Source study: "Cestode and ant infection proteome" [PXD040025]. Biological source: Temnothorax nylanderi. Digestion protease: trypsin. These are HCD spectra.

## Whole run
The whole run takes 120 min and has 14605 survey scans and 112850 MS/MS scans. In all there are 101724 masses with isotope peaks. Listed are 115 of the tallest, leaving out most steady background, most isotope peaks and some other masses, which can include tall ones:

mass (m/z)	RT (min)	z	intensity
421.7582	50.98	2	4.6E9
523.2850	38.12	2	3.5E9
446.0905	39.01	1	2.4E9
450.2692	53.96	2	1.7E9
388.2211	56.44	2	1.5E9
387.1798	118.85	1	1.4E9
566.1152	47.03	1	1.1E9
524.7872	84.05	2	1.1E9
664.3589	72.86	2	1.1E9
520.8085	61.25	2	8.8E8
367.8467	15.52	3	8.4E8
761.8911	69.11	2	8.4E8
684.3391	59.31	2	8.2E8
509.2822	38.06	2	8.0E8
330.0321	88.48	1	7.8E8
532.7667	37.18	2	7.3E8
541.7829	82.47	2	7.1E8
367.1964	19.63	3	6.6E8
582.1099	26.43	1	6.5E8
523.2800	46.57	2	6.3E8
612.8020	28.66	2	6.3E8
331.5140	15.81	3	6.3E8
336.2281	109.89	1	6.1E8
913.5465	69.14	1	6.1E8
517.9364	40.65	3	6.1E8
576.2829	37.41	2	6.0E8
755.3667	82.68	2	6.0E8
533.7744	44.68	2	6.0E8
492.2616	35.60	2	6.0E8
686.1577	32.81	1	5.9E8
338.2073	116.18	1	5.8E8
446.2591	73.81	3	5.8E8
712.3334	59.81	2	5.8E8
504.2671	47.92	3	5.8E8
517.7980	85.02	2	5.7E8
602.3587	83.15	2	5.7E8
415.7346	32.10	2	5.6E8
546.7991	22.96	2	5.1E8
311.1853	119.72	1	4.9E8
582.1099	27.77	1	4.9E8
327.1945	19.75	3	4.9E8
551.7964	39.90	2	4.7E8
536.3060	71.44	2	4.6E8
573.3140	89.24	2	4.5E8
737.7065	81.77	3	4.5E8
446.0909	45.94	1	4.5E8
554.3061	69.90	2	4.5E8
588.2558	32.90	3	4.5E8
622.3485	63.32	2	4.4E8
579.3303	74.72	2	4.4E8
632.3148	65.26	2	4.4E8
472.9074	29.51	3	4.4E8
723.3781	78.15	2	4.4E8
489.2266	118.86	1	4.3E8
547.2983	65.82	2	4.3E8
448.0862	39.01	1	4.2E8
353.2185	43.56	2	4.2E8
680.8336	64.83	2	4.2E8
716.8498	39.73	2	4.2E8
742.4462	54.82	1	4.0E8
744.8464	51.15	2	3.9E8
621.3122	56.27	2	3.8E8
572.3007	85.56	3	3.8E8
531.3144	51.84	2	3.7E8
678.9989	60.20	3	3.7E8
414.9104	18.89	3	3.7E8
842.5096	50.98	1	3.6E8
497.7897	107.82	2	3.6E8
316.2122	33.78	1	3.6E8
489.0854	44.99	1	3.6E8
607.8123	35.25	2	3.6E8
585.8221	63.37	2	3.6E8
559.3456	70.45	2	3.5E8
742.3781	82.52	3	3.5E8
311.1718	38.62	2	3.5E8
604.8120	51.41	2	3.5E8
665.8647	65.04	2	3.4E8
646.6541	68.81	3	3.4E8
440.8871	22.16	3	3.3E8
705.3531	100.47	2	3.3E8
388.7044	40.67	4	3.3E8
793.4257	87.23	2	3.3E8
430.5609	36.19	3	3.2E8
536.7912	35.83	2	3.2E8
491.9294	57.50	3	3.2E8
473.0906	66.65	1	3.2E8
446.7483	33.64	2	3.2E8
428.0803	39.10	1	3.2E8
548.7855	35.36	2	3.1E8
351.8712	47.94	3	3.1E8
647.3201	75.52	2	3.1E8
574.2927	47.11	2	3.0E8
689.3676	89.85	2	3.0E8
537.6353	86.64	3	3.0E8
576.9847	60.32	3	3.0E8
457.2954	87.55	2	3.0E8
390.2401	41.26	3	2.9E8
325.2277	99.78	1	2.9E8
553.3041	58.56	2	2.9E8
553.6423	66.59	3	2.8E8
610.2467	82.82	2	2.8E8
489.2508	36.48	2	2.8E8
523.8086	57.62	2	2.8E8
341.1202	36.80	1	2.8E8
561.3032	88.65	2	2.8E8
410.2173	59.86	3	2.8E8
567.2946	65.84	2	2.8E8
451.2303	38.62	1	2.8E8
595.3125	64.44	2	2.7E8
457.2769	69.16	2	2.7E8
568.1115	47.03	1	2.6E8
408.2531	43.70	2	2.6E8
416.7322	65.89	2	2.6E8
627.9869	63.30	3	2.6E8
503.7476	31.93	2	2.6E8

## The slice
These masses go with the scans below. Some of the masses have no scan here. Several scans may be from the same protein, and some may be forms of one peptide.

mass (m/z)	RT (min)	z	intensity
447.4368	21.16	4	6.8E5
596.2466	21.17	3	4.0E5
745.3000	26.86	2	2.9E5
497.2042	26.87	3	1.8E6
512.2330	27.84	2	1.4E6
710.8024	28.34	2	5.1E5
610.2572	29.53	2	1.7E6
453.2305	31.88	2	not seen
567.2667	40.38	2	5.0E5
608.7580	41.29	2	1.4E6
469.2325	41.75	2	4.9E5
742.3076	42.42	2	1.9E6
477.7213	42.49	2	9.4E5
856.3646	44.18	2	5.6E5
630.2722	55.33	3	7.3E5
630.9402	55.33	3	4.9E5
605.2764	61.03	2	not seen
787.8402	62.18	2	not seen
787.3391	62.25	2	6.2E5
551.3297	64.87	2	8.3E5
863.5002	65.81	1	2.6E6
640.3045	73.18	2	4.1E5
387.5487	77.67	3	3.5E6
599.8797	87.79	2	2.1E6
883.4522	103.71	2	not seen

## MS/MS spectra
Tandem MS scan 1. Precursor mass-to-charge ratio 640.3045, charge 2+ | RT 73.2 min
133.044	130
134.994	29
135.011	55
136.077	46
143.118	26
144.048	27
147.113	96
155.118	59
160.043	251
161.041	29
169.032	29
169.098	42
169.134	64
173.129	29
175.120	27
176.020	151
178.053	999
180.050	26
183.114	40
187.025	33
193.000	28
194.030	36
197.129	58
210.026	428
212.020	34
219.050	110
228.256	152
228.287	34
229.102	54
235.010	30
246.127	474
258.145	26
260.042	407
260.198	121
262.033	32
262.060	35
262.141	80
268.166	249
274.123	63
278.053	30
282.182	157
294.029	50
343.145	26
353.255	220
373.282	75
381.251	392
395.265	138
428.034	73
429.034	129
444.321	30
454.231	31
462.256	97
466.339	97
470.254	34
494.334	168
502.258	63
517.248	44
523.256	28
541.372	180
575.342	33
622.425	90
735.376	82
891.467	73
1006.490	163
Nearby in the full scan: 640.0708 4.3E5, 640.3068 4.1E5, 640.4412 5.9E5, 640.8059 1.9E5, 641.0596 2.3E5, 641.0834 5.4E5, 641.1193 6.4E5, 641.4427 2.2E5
Best candidate: C[Carbamidomethyl]LDGVC[Carbamidomethyl]LSIDK, probability 99%
From: Basement membrane-specific heparan sulfate proteoglycan core protein-like isoform X2 (LOC112456807, A0A6J1PZK9, Temnothorax curvispinosus)
Ions assigned:
133.044,a1
147.113,y1
246.127,a2
262.141,y2
274.123,b2
462.256,y4
575.342,y5
735.376,y6
891.467,y8
1006.490,y9

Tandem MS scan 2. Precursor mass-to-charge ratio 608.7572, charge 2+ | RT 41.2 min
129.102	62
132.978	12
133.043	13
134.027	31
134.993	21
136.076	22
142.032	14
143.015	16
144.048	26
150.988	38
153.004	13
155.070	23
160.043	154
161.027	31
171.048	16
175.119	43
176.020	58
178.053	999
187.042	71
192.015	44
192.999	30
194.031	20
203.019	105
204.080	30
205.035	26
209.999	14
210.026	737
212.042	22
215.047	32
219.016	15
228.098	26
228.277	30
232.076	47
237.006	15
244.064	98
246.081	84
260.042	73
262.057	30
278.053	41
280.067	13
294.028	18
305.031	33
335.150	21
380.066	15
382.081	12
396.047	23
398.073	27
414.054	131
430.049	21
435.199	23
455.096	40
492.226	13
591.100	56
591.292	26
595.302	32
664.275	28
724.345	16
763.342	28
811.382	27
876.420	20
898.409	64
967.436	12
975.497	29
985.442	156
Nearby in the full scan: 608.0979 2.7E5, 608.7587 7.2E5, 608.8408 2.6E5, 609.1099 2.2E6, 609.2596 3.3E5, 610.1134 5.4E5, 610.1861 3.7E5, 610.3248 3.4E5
Best candidate: AC[Carbamidomethyl]SSSEFIC[Carbamidomethyl]R, probability 90%
From: Basement membrane-specific heparan sulfate proteoglycan core protein-like isoform X2 (LOC112456807, A0A6J1PZK9, Temnothorax curvispinosus)
Ions assigned:
133.043,imm C(cam)
175.119,y1
204.080,a2
232.076,b2
335.150,y2
595.302,y4
724.345,y5
811.382,y6
898.409,y7
967.436,y8-H2O
985.442,y8

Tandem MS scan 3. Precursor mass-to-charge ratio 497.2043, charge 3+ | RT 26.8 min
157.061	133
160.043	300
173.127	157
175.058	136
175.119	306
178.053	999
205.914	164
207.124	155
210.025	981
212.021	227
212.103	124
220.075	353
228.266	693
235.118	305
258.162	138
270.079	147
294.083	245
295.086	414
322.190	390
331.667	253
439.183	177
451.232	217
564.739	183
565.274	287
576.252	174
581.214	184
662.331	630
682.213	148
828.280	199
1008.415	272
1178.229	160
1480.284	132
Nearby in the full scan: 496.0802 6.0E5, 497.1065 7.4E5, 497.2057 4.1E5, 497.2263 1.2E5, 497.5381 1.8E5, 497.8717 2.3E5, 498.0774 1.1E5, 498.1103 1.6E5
Best candidate: C[Carbamidomethyl]SPHGC[Carbamidomethyl]EPNEFR, probability 99%
From: Basement membrane-specific heparan sulfate proteoglycan core protein-like isoform X2 (LOC112456807, A0A6J1PZK9, Temnothorax curvispinosus)
Ions assigned:
175.119,y1
220.075,a2
322.190,y2
331.667,y5^2
451.232,y3
564.739,y9-NH3^2
565.274,y4
581.214,internal-PHGC[Carbamidomethyl]E
662.331,y5
828.280,b7
1008.415,y8

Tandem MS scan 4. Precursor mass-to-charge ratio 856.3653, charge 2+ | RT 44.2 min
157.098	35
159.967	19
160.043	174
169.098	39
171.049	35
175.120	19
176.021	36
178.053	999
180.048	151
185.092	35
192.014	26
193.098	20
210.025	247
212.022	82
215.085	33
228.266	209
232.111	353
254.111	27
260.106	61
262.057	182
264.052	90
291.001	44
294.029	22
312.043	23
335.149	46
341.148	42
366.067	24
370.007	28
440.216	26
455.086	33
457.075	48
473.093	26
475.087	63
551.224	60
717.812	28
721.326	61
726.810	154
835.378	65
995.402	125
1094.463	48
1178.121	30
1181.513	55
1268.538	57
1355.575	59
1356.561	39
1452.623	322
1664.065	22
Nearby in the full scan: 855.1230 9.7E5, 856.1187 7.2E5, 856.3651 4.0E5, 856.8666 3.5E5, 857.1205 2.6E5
Best candidate: C[Carbamidomethyl]VPSSSVC[Carbamidomethyl]NGISEC[Carbamidomethyl]R, probability 99%
From: Basement membrane-specific heparan sulfate proteoglycan core protein-like isoform X2 (LOC112456807, A0A6J1PZK9, Temnothorax curvispinosus)
Ions assigned:
175.120,y1
232.111,a2
260.106,b2
335.149,y2
551.224,y4
717.812,y13-H2O^2
721.326,y6
726.810,y13^2
835.378,y7
995.402,y8
1094.463,y9
1181.513,y10
1268.538,y11
1355.575,y12
1452.623,y13

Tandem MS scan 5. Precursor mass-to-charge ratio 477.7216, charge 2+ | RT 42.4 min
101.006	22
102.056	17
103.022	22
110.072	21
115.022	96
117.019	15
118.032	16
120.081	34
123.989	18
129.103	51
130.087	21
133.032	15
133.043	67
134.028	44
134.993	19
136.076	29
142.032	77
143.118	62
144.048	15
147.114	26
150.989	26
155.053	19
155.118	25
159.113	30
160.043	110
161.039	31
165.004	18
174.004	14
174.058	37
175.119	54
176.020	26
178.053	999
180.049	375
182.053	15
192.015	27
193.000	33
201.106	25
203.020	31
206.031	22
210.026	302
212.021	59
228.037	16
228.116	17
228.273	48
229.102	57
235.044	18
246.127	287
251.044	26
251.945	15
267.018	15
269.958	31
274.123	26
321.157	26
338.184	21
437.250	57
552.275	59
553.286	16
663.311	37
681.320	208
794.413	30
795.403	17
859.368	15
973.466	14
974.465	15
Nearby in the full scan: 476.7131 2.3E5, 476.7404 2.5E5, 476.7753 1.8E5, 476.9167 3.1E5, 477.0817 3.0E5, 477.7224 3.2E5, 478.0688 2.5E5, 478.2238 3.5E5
Best candidate: C[Carbamidomethyl]IEDVYR, probability 99%
From: Basement membrane-specific heparan sulfate proteoglycan core protein-like isoform X2 (LOC112456807, A0A6J1PZK9, Temnothorax curvispinosus)
Ions assigned:
102.056,imm E
133.043,a1
136.076,imm Y
175.119,y1
246.127,a2
274.123,b2
321.157,y2-NH3
338.184,y2
437.250,y3
552.275,y4
663.311,y5-H2O
681.320,y5
794.413,y6

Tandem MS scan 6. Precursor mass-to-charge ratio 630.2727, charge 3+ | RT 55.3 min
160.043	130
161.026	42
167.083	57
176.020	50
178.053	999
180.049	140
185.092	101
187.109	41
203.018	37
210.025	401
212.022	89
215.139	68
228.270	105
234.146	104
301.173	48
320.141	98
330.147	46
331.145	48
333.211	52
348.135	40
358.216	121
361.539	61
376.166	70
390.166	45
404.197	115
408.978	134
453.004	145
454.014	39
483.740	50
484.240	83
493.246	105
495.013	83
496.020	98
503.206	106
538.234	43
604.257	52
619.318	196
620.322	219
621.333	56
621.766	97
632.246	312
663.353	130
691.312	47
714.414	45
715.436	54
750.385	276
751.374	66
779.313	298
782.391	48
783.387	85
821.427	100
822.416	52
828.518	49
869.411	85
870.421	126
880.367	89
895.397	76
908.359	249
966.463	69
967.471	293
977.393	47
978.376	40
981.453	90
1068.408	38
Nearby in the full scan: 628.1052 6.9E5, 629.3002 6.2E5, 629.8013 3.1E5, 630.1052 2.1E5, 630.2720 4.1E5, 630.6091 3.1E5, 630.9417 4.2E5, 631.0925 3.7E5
Best candidate: C[Carbamidomethyl]RADEFEC[Carbamidomethyl]ASGLC[Carbamidomethyl]VSK, probability 99%
From: Basement membrane-specific heparan sulfate proteoglycan core protein-like isoform X2 (LOC112456807, A0A6J1PZK9, Temnothorax curvispinosus)
Ions assigned:
234.146,y2
331.145,internal-GLC[Carbamidomethyl]
333.211,y3
390.166,b6^2
493.246,y4
503.206,b4
604.257,a5
632.246,b5
663.353,y6
750.385,y7
779.313,b6
821.427,y8
880.367,a7
908.359,b7
981.453,y9
1068.408,b8

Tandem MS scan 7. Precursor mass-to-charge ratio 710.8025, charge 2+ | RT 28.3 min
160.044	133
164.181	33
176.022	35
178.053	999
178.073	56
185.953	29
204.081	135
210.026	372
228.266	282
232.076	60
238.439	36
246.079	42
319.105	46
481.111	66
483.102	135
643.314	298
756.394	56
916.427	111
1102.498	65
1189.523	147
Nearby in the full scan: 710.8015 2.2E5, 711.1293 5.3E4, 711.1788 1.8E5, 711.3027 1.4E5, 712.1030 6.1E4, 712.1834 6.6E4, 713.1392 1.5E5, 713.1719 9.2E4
Best candidate: C[Carbamidomethyl]ASGEC[Carbamidomethyl]LPENQR, probability 90%
From: Basement membrane-specific heparan sulfate proteoglycan core protein-like isoform X2 (LOC112456807, A0A6J1PZK9, Temnothorax curvispinosus)
Ions assigned:
204.081,a2
232.076,b2
319.105,b3
643.314,y5
756.394,y6
916.427,y7
1102.498,y9
1189.523,y10

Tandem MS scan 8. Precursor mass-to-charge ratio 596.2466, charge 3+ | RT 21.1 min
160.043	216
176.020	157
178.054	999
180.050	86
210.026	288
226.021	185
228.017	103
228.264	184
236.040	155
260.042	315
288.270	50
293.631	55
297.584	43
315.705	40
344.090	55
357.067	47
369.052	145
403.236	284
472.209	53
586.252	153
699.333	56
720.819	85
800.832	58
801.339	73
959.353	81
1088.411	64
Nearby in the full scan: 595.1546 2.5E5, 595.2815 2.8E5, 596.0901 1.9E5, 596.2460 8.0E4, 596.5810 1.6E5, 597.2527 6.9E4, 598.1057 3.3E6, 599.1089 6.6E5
Best candidate: ADC[Carbamidomethyl]PRDEDEINC[Carbamidomethyl]HR, probability 90%
From: Basement membrane-specific heparan sulfate proteoglycan core protein-like isoform X2 (LOC112456807, A0A6J1PZK9, Temnothorax curvispinosus)
Ions assigned:
293.631,y4^2
472.209,y3
586.252,y4
699.333,y5
720.819,y11^2
800.832,y12^2
801.339,y12^2 13C
959.353,b8

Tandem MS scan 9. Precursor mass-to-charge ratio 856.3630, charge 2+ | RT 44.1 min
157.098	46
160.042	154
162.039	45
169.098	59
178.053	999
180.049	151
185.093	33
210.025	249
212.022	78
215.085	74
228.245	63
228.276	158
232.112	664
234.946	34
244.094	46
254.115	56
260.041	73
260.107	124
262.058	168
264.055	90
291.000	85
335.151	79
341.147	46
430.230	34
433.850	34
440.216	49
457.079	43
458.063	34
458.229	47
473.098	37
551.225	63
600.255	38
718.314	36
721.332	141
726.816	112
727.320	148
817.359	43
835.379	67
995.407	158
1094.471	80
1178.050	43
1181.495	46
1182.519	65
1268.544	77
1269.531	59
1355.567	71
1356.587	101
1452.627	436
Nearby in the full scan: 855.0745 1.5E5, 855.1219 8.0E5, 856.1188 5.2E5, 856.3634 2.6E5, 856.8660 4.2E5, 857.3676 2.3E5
Same precursor as scan 4 and at about the same time. The peaks in common include that scan's y6, y7, y8, y9, y11, y12, y13 and y13^2.
Best candidate: C[Carbamidomethyl]VPSSSVC[Carbamidomethyl]NGISEC[Carbamidomethyl]R, probability 99%
From: Basement membrane-specific heparan sulfate proteoglycan core protein-like isoform X2 (LOC112456807, A0A6J1PZK9, Temnothorax curvispinosus)
Ions assigned:
232.112,a2
260.107,b2
335.151,y2
458.229,internal-PSSSV
551.225,y4
721.332,y6
726.816,y13^2
727.320,y13^2 13C
817.359,y7-H2O
835.379,y7
995.407,y8
1094.471,y9
1268.544,y11
1355.567,y12
1452.627,y13

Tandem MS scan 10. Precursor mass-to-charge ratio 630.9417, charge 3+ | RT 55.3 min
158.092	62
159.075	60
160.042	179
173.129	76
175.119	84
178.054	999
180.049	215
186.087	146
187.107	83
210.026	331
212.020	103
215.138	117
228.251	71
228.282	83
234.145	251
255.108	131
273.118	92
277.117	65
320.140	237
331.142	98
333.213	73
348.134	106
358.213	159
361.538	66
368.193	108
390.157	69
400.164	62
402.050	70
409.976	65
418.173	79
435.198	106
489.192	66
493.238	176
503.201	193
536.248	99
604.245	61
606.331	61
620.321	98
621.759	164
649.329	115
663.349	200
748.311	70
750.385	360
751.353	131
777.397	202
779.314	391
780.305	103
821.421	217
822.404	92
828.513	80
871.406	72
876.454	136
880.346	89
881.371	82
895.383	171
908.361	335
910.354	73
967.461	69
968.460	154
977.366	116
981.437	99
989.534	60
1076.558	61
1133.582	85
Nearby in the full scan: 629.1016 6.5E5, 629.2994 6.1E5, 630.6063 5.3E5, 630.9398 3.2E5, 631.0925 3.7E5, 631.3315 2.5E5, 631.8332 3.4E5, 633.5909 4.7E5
Best candidate: C[Carbamidomethyl]RADEFEC[Carbamidomethyl]ASGLC[Carbamidomethyl]VSK isolated at M+2, probability 99%
From: Basement membrane-specific heparan sulfate proteoglycan core protein-like isoform X2 (LOC112456807, A0A6J1PZK9, Temnothorax curvispinosus)
Ions assigned:
159.075,b2^2
234.145,y2
331.142,internal-GLC[Carbamidomethyl]
333.213,y3
390.157,b6^2
418.173,internal-SGLC[Carbamidomethyl]
493.238,y4
503.201,b4
606.331,y5
663.349,y6
750.385,y7
779.314,b6
821.421,y8
908.361,b7
981.437,y9

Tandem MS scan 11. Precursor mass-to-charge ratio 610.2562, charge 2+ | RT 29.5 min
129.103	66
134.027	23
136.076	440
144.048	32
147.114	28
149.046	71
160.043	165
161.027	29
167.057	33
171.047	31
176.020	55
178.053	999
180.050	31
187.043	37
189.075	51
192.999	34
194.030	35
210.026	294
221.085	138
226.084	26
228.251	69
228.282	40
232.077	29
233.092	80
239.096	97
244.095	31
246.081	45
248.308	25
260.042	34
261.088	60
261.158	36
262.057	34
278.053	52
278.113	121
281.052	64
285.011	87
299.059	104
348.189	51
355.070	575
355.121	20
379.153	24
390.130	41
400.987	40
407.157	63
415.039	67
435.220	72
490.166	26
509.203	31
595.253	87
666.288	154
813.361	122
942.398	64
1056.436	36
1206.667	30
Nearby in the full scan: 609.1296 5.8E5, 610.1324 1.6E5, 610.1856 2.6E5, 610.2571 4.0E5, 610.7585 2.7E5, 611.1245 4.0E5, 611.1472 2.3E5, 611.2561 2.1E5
Best candidate: YNEFAC[Carbamidomethyl]SSNK, probability 99%
From: Basement membrane-specific heparan sulfate proteoglycan core protein-like isoform X2 (LOC112456807, A0A6J1PZK9, Temnothorax curvispinosus)
Ions assigned:
129.103,y1-H2O
136.076,imm Y
147.114,y1
261.088,b2-NH3
261.158,y2
278.113,b2
348.189,y3
390.130,b3-NH3
407.157,b3
435.220,y4
595.253,y5
666.288,y6
813.361,y7
942.398,y8
1056.436,y9

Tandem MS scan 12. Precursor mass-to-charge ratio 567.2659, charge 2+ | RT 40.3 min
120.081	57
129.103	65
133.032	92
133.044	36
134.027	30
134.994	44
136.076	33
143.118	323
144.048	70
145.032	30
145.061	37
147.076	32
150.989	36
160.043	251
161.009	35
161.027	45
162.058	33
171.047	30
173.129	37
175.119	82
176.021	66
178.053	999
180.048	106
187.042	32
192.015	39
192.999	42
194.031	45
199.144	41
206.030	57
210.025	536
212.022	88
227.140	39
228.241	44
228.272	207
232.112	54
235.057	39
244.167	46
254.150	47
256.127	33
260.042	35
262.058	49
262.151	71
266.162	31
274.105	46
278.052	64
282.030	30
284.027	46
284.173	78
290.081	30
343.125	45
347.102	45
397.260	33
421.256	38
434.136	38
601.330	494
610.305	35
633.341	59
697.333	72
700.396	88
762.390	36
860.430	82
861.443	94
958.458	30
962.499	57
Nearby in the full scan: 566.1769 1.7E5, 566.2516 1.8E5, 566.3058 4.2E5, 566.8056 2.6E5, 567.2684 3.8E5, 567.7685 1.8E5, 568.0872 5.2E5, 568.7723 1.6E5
Best candidate: SGEC[Carbamidomethyl]VPLESR, probability 99%
From: Basement membrane-specific heparan sulfate proteoglycan core protein-like isoform X2 (LOC112456807, A0A6J1PZK9, Temnothorax curvispinosus)
Ions assigned:
133.044,imm C(cam)
145.061,b2
175.119,y1
262.151,y2
274.105,b3
434.136,b4
601.330,y5
700.396,y6
860.430,y7

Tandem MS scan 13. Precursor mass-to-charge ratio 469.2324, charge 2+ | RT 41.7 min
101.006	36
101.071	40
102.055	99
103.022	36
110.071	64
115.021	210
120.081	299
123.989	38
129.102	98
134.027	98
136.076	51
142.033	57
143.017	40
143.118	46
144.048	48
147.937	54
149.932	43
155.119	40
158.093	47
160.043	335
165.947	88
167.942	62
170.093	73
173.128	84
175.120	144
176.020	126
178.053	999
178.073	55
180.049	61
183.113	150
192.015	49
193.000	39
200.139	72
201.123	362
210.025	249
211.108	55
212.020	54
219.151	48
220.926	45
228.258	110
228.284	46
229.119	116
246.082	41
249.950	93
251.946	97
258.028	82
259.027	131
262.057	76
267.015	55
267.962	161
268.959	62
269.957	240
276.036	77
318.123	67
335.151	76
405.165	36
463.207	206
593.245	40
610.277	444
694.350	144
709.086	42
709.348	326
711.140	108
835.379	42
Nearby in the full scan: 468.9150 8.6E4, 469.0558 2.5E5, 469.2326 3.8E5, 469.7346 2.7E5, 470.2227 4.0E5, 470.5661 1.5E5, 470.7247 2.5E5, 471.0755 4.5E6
Best candidate: EVVFQC[Carbamidomethyl]R, probability 98%
From: Basement membrane-specific heparan sulfate proteoglycan core protein-like isoform X2 (LOC112456807, A0A6J1PZK9, Temnothorax curvispinosus)
Ions assigned:
101.071,imm Q
102.055,a1
120.081,imm F
158.093,y1-NH3
175.120,y1
201.123,a2
211.108,b2-H2O
229.119,b2
318.123,y2-NH3
335.151,y2
463.207,y3
610.277,y4
709.348,y5

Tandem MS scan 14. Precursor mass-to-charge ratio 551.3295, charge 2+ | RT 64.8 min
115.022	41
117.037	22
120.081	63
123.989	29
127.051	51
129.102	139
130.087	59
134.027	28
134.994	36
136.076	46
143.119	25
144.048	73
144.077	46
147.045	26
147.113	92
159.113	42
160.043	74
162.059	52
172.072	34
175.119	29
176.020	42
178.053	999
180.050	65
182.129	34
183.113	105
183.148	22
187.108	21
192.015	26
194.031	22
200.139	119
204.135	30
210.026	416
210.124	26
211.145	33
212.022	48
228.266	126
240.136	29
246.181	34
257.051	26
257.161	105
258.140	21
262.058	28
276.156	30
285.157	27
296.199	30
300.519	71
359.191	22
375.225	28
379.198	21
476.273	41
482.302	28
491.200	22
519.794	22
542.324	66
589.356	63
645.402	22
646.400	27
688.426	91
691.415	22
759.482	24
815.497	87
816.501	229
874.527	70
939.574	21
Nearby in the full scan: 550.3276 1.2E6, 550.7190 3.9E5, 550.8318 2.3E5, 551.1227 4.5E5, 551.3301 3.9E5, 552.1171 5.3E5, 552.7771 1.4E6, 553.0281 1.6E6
Best candidate: QVSVVLTVEK, probability 99%
From: Basement membrane-specific heparan sulfate proteoglycan core protein-like isoform X2 (LOC112456807, A0A6J1PZK9, Temnothorax curvispinosus)
Ions assigned:
129.102,y1-H2O
130.087,y1-NH3
147.113,y1
200.139,a2
210.124,b2-H2O
276.156,y2
375.225,y3
476.273,y4
542.324,precursor-H2O^2
589.356,y5
688.426,y6
874.527,y8

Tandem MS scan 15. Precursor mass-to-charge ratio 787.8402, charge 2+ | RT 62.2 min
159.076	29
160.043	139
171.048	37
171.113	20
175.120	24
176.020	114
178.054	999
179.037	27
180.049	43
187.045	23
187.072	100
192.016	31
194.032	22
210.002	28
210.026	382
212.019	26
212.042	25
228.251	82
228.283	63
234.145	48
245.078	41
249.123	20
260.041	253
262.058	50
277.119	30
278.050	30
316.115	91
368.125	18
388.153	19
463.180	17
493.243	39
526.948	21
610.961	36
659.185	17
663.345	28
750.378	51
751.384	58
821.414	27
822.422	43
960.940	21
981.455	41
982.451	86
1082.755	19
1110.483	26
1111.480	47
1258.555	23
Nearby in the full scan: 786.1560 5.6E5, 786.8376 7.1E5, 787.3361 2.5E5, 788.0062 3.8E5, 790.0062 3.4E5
Best candidate: ADEFEC[Carbamidomethyl]ASGLC[Carbamidomethyl]VSK isolated at M+2, probability 90%
From: Basement membrane-specific heparan sulfate proteoglycan core protein-like isoform X2 (LOC112456807, A0A6J1PZK9, Temnothorax curvispinosus)
Ions assigned:
159.076,a2
187.072,b2
234.145,y2
316.115,b3
463.180,b4
493.243,y4
663.345,y6
750.378,y7
751.384,y7 13C
821.414,y8
822.422,y8 13C
981.455,y9
982.451,y9 13C
1110.483,y10
1111.480,y10 13C

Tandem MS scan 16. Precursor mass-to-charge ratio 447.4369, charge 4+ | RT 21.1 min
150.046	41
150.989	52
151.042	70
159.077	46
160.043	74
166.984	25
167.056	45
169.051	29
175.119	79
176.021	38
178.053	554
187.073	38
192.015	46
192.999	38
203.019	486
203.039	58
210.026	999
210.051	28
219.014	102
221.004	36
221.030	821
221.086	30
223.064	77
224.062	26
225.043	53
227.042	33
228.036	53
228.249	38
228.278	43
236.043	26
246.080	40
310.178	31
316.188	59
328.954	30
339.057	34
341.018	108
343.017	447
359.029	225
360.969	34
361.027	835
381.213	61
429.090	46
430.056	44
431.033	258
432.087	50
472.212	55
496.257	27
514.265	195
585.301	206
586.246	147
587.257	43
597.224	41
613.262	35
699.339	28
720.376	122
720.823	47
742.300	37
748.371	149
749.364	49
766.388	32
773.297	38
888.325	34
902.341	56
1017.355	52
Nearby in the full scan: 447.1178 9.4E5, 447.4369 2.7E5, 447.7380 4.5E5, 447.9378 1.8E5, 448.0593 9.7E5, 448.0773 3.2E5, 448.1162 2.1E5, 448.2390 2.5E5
The same neutral mass as scan 8, at another charge and at about the same time. Recurring here: scan 8's y3, y4, y5 and y11^2.
Best candidate: ADC[Carbamidomethyl]PRDEDEINC[Carbamidomethyl]HR, probability 90%
From: Basement membrane-specific heparan sulfate proteoglycan core protein-like isoform X2 (LOC112456807, A0A6J1PZK9, Temnothorax curvispinosus)
Ions assigned:
159.077,a2
175.119,y1
187.073,b2
472.212,y3
586.246,y4
699.339,y5
720.823,y11^2

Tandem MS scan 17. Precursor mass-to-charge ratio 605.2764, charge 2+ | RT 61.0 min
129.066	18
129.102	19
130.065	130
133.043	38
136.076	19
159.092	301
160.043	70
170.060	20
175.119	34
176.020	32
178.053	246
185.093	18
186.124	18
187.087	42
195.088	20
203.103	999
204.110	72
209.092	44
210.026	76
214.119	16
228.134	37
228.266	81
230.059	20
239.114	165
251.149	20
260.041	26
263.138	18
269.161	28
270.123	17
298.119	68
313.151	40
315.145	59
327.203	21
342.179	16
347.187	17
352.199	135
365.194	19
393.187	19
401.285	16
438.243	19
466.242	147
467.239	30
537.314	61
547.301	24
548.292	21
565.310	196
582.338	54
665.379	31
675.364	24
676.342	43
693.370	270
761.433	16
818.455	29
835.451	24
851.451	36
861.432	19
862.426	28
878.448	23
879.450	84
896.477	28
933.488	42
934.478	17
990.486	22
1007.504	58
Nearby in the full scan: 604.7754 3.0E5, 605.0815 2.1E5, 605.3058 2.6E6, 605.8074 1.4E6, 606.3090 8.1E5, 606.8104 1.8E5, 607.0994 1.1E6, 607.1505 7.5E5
Best candidate: C[Carbamidomethyl]DDGSC[Carbamidomethyl]ILLR isolated at M+1, probability 75% or another sequence or form, probability 25%
From: Basement membrane-specific heparan sulfate proteoglycan core protein-like isoform X2 (LOC112456807, A0A6J1PZK9, Temnothorax curvispinosus), if the peptide is right
Ions assigned:
133.043,a1
175.119,y1
401.285,y3
467.239,y8^2
761.433,y6
818.455,y7
933.488,y8

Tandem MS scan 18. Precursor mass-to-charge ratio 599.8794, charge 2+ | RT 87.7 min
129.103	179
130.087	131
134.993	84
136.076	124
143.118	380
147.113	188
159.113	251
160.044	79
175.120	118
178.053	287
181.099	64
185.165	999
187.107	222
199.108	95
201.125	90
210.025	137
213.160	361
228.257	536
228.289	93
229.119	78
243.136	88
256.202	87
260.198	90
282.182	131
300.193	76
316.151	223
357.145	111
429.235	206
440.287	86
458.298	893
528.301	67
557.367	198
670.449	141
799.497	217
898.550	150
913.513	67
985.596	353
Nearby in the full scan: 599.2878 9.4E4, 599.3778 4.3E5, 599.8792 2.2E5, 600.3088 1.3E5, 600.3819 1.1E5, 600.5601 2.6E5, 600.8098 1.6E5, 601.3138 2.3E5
Best candidate: IVSVEIVPTIK isolated at M+1, probability 99%
From: Basement membrane-specific heparan sulfate proteoglycan core protein-like isoform X2 (LOC112456807, A0A6J1PZK9, Temnothorax curvispinosus)
Ions assigned:
129.103,y1-H2O
130.087,y1-NH3
147.113,y1
159.113,internal-VS-CO
181.099,internal-PT-H2O
185.165,a2
187.107,internal-VS
199.108,internal-PT
201.125,internal-VE-CO
213.160,b2
229.119,internal-VE
243.136,internal-EI
260.198,y2
282.182,b3-H2O
300.193,b3
316.151,internal-SVE
429.235,internal-SVEI
440.287,y4-H2O
458.298,y4
528.301,b5
557.367,y5
670.449,y6
799.497,y7
985.596,y9

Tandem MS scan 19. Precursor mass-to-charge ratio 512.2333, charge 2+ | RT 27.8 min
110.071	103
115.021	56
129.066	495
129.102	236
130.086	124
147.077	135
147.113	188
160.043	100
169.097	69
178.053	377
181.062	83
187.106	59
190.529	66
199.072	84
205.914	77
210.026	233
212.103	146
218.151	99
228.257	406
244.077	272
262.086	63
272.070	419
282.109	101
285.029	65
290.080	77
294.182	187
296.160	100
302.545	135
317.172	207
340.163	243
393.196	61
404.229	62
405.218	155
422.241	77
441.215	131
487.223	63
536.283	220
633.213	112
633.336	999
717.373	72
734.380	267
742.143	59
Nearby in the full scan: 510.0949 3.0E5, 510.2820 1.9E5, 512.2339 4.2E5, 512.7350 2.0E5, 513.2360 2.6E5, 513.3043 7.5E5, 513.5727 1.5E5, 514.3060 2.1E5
Best candidate: EC[Carbamidomethyl]TPNQFK, probability 99%
From: Basement membrane-specific heparan sulfate proteoglycan core protein-like isoform X2 (LOC112456807, A0A6J1PZK9, Temnothorax curvispinosus)
Ions assigned:
129.102,y1-H2O
130.086,y1-NH3
147.113,y1
212.103,internal-PN
262.086,a2
272.070,b2-H2O
290.080,b2
294.182,y2
317.172,y5^2
340.163,internal-PNQ
404.229,y3-H2O
405.218,y3-NH3
422.241,y3
536.283,y4
633.336,y5
734.380,y6

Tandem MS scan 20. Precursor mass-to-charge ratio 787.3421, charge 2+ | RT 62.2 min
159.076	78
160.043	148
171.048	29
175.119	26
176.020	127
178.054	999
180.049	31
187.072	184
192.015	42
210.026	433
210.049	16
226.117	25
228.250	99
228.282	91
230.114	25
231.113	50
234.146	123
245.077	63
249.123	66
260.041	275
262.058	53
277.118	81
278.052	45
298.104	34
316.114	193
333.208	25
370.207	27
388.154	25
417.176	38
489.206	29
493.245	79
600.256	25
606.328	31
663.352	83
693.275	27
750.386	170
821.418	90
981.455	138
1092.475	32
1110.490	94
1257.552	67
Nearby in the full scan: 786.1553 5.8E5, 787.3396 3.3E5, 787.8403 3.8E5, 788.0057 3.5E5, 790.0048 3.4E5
Best candidate: ADEFEC[Carbamidomethyl]ASGLC[Carbamidomethyl]VSK isolated at M+1, probability 99%
From: Basement membrane-specific heparan sulfate proteoglycan core protein-like isoform X2 (LOC112456807, A0A6J1PZK9, Temnothorax curvispinosus)
Ions assigned:
159.076,a2
187.072,b2
234.146,y2
298.104,b3-H2O
316.114,b3
333.208,y3
493.245,y4
606.328,y5
663.352,y6
750.386,y7
821.418,y8
981.455,y9
1092.475,y10-H2O
1110.490,y10
1257.552,y11

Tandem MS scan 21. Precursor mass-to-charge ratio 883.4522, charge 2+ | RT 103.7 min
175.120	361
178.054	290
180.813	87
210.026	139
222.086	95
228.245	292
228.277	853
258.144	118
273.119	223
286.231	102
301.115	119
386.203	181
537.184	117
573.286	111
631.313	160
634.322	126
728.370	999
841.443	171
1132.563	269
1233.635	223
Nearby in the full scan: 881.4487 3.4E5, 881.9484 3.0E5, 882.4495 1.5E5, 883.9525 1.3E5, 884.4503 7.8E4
Best candidate: SANLFTYQIPPPFDR, probability 99%
From: Basement membrane-specific heparan sulfate proteoglycan core protein-like isoform X2 (LOC112456807, A0A6J1PZK9, Temnothorax curvispinosus)
Ions assigned:
175.120,y1
273.119,b3
386.203,b4
631.313,y5
634.322,b6
728.370,y6
841.443,y7
1132.563,y9
1233.635,y10

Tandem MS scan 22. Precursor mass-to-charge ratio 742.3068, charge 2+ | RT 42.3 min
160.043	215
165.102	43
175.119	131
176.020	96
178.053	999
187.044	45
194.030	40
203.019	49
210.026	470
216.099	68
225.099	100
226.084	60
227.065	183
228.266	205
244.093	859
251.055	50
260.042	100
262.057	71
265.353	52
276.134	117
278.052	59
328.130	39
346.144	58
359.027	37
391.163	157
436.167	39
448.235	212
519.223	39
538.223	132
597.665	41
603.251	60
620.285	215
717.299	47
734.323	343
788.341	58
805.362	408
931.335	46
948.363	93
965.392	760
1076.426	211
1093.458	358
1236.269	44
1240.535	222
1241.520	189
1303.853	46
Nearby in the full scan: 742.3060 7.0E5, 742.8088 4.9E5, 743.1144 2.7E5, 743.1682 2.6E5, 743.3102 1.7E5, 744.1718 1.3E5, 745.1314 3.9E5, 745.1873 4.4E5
Best candidate: DQFQC[Carbamidomethyl]ANGDC[Carbamidomethyl]IR, probability 99%
From: Basement membrane-specific heparan sulfate proteoglycan core protein-like isoform X2 (LOC112456807, A0A6J1PZK9, Temnothorax curvispinosus)
Ions assigned:
175.119,y1
216.099,a2
226.084,b2-H2O
227.065,b2-NH3
244.093,b2
276.134,internal-QF
391.163,b3
436.167,internal-FQC[Carbamidomethyl]
448.235,y3
519.223,b4
538.223,y9-H2O^2
603.251,y5-NH3
620.285,y5
717.299,y6-NH3
734.323,y6
788.341,y7-NH3
805.362,y7
948.363,y8-NH3
965.392,y8
1076.426,y9-NH3
1093.458,y9
1240.535,y10

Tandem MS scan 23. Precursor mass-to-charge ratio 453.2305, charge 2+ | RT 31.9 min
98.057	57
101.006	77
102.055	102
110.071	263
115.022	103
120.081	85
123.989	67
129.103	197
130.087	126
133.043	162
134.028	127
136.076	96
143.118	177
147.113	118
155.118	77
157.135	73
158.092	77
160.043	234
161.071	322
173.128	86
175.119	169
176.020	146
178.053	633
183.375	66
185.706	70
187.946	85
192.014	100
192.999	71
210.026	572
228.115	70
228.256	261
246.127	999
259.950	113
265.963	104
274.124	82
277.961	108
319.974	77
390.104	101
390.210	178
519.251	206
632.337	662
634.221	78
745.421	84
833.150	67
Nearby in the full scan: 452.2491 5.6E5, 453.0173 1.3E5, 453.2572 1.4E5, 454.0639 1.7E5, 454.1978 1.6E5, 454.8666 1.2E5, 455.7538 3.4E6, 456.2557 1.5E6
Best candidate: C[Carbamidomethyl]ILESQR, probability 90%
From: Basement membrane-specific heparan sulfate proteoglycan core protein-like isoform X2 (LOC112456807, A0A6J1PZK9, Temnothorax curvispinosus)
Ions assigned:
102.055,imm E
133.043,a1
158.092,y1-NH3
175.119,y1
246.127,a2
274.124,b2
390.210,y3
519.251,y4
632.337,y5
745.421,y6

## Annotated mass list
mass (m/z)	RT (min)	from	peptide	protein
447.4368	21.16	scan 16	ADC[Carbamidomethyl]PRDEDEINC[Carbamidomethyl]HR	Basement membrane-specific heparan sulfate proteoglycan core protein-like isoform X2 (A0A6J1PZK9)
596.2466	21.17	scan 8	ADC[Carbamidomethyl]PRDEDEINC[Carbamidomethyl]HR	Basement membrane-specific heparan sulfate proteoglycan core protein-like isoform X2 (A0A6J1PZK9)
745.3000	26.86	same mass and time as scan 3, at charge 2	C[Carbamidomethyl]SPHGC[Carbamidomethyl]EPNEFR	Basement membrane-specific heparan sulfate proteoglycan core protein-like isoform X2 (A0A6J1PZK9)
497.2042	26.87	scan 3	C[Carbamidomethyl]SPHGC[Carbamidomethyl]EPNEFR	Basement membrane-specific heparan sulfate proteoglycan core protein-like isoform X2 (A0A6J1PZK9)
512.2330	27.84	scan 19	EC[Carbamidomethyl]TPNQFK	Basement membrane-specific heparan sulfate proteoglycan core protein-like isoform X2 (A0A6J1PZK9)
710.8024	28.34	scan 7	C[Carbamidomethyl]ASGEC[Carbamidomethyl]LPENQR	Basement membrane-specific heparan sulfate proteoglycan core protein-like isoform X2 (A0A6J1PZK9)
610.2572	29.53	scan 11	YNEFAC[Carbamidomethyl]SSNK	Basement membrane-specific heparan sulfate proteoglycan core protein-like isoform X2 (A0A6J1PZK9)
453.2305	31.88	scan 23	C[Carbamidomethyl]ILESQR	Basement membrane-specific heparan sulfate proteoglycan core protein-like isoform X2 (A0A6J1PZK9)
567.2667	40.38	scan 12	SGEC[Carbamidomethyl]VPLESR	Basement membrane-specific heparan sulfate proteoglycan core protein-like isoform X2 (A0A6J1PZK9)
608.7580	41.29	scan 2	AC[Carbamidomethyl]SSSEFIC[Carbamidomethyl]R	Basement membrane-specific heparan sulfate proteoglycan core protein-like isoform X2 (A0A6J1PZK9)
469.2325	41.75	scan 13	EVVFQC[Carbamidomethyl]R	Basement membrane-specific heparan sulfate proteoglycan core protein-like isoform X2 (A0A6J1PZK9)
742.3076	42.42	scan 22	DQFQC[Carbamidomethyl]ANGDC[Carbamidomethyl]IR	Basement membrane-specific heparan sulfate proteoglycan core protein-like isoform X2 (A0A6J1PZK9)
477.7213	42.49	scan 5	C[Carbamidomethyl]IEDVYR	Basement membrane-specific heparan sulfate proteoglycan core protein-like isoform X2 (A0A6J1PZK9)
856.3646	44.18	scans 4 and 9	C[Carbamidomethyl]VPSSSVC[Carbamidomethyl]NGISEC[Carbamidomethyl]R	Basement membrane-specific heparan sulfate proteoglycan core protein-like isoform X2 (A0A6J1PZK9)
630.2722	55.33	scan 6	C[Carbamidomethyl]RADEFEC[Carbamidomethyl]ASGLC[Carbamidomethyl]VSK	Basement membrane-specific heparan sulfate proteoglycan core protein-like isoform X2 (A0A6J1PZK9)
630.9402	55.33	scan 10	C[Carbamidomethyl]RADEFEC[Carbamidomethyl]ASGLC[Carbamidomethyl]VSK isolated at M+2	Basement membrane-specific heparan sulfate proteoglycan core protein-like isoform X2 (A0A6J1PZK9)
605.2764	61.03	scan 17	C[Carbamidomethyl]DDGSC[Carbamidomethyl]ILLR isolated at M+1 (uncertain)	Basement membrane-specific heparan sulfate proteoglycan core protein-like isoform X2 (A0A6J1PZK9), if the peptide is right
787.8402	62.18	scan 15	ADEFEC[Carbamidomethyl]ASGLC[Carbamidomethyl]VSK isolated at M+2	Basement membrane-specific heparan sulfate proteoglycan core protein-like isoform X2 (A0A6J1PZK9)
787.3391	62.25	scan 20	ADEFEC[Carbamidomethyl]ASGLC[Carbamidomethyl]VSK isolated at M+1	Basement membrane-specific heparan sulfate proteoglycan core protein-like isoform X2 (A0A6J1PZK9)
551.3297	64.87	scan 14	QVSVVLTVEK	Basement membrane-specific heparan sulfate proteoglycan core protein-like isoform X2 (A0A6J1PZK9)
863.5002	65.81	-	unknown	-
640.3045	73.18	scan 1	C[Carbamidomethyl]LDGVC[Carbamidomethyl]LSIDK	Basement membrane-specific heparan sulfate proteoglycan core protein-like isoform X2 (A0A6J1PZK9)
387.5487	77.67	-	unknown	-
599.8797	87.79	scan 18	IVSVEIVPTIK isolated at M+1	Basement membrane-specific heparan sulfate proteoglycan core protein-like isoform X2 (A0A6J1PZK9)
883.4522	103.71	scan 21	SANLFTYQIPPPFDR	Basement membrane-specific heparan sulfate proteoglycan core protein-like isoform X2 (A0A6J1PZK9)

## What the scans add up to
- Scans 1, 2, 3, 4, 5, 6, 7, 8, 9, 10, 11, 12, 13, 14, 15, 16, 18, 19, 20, 21, 22 and 23: 18 peptides of Basement membrane-specific heparan sulfate proteoglycan core protein-like isoform X2 (LOC112456807, A0A6J1PZK9, Temnothorax curvispinosus). These scans cover residues 324-333, 461-467, 487-496, 564-579, 610-620, 1764-1771, 1778-1784, 1874-1885, 2014-2027, 2032-2043, 2087-2101, 2228-2234, 2292-2301, 2347-2358, 2397-2406, 2559-2573 and 2576-2586 of its 4965 residues. Scan 17 may belong here too.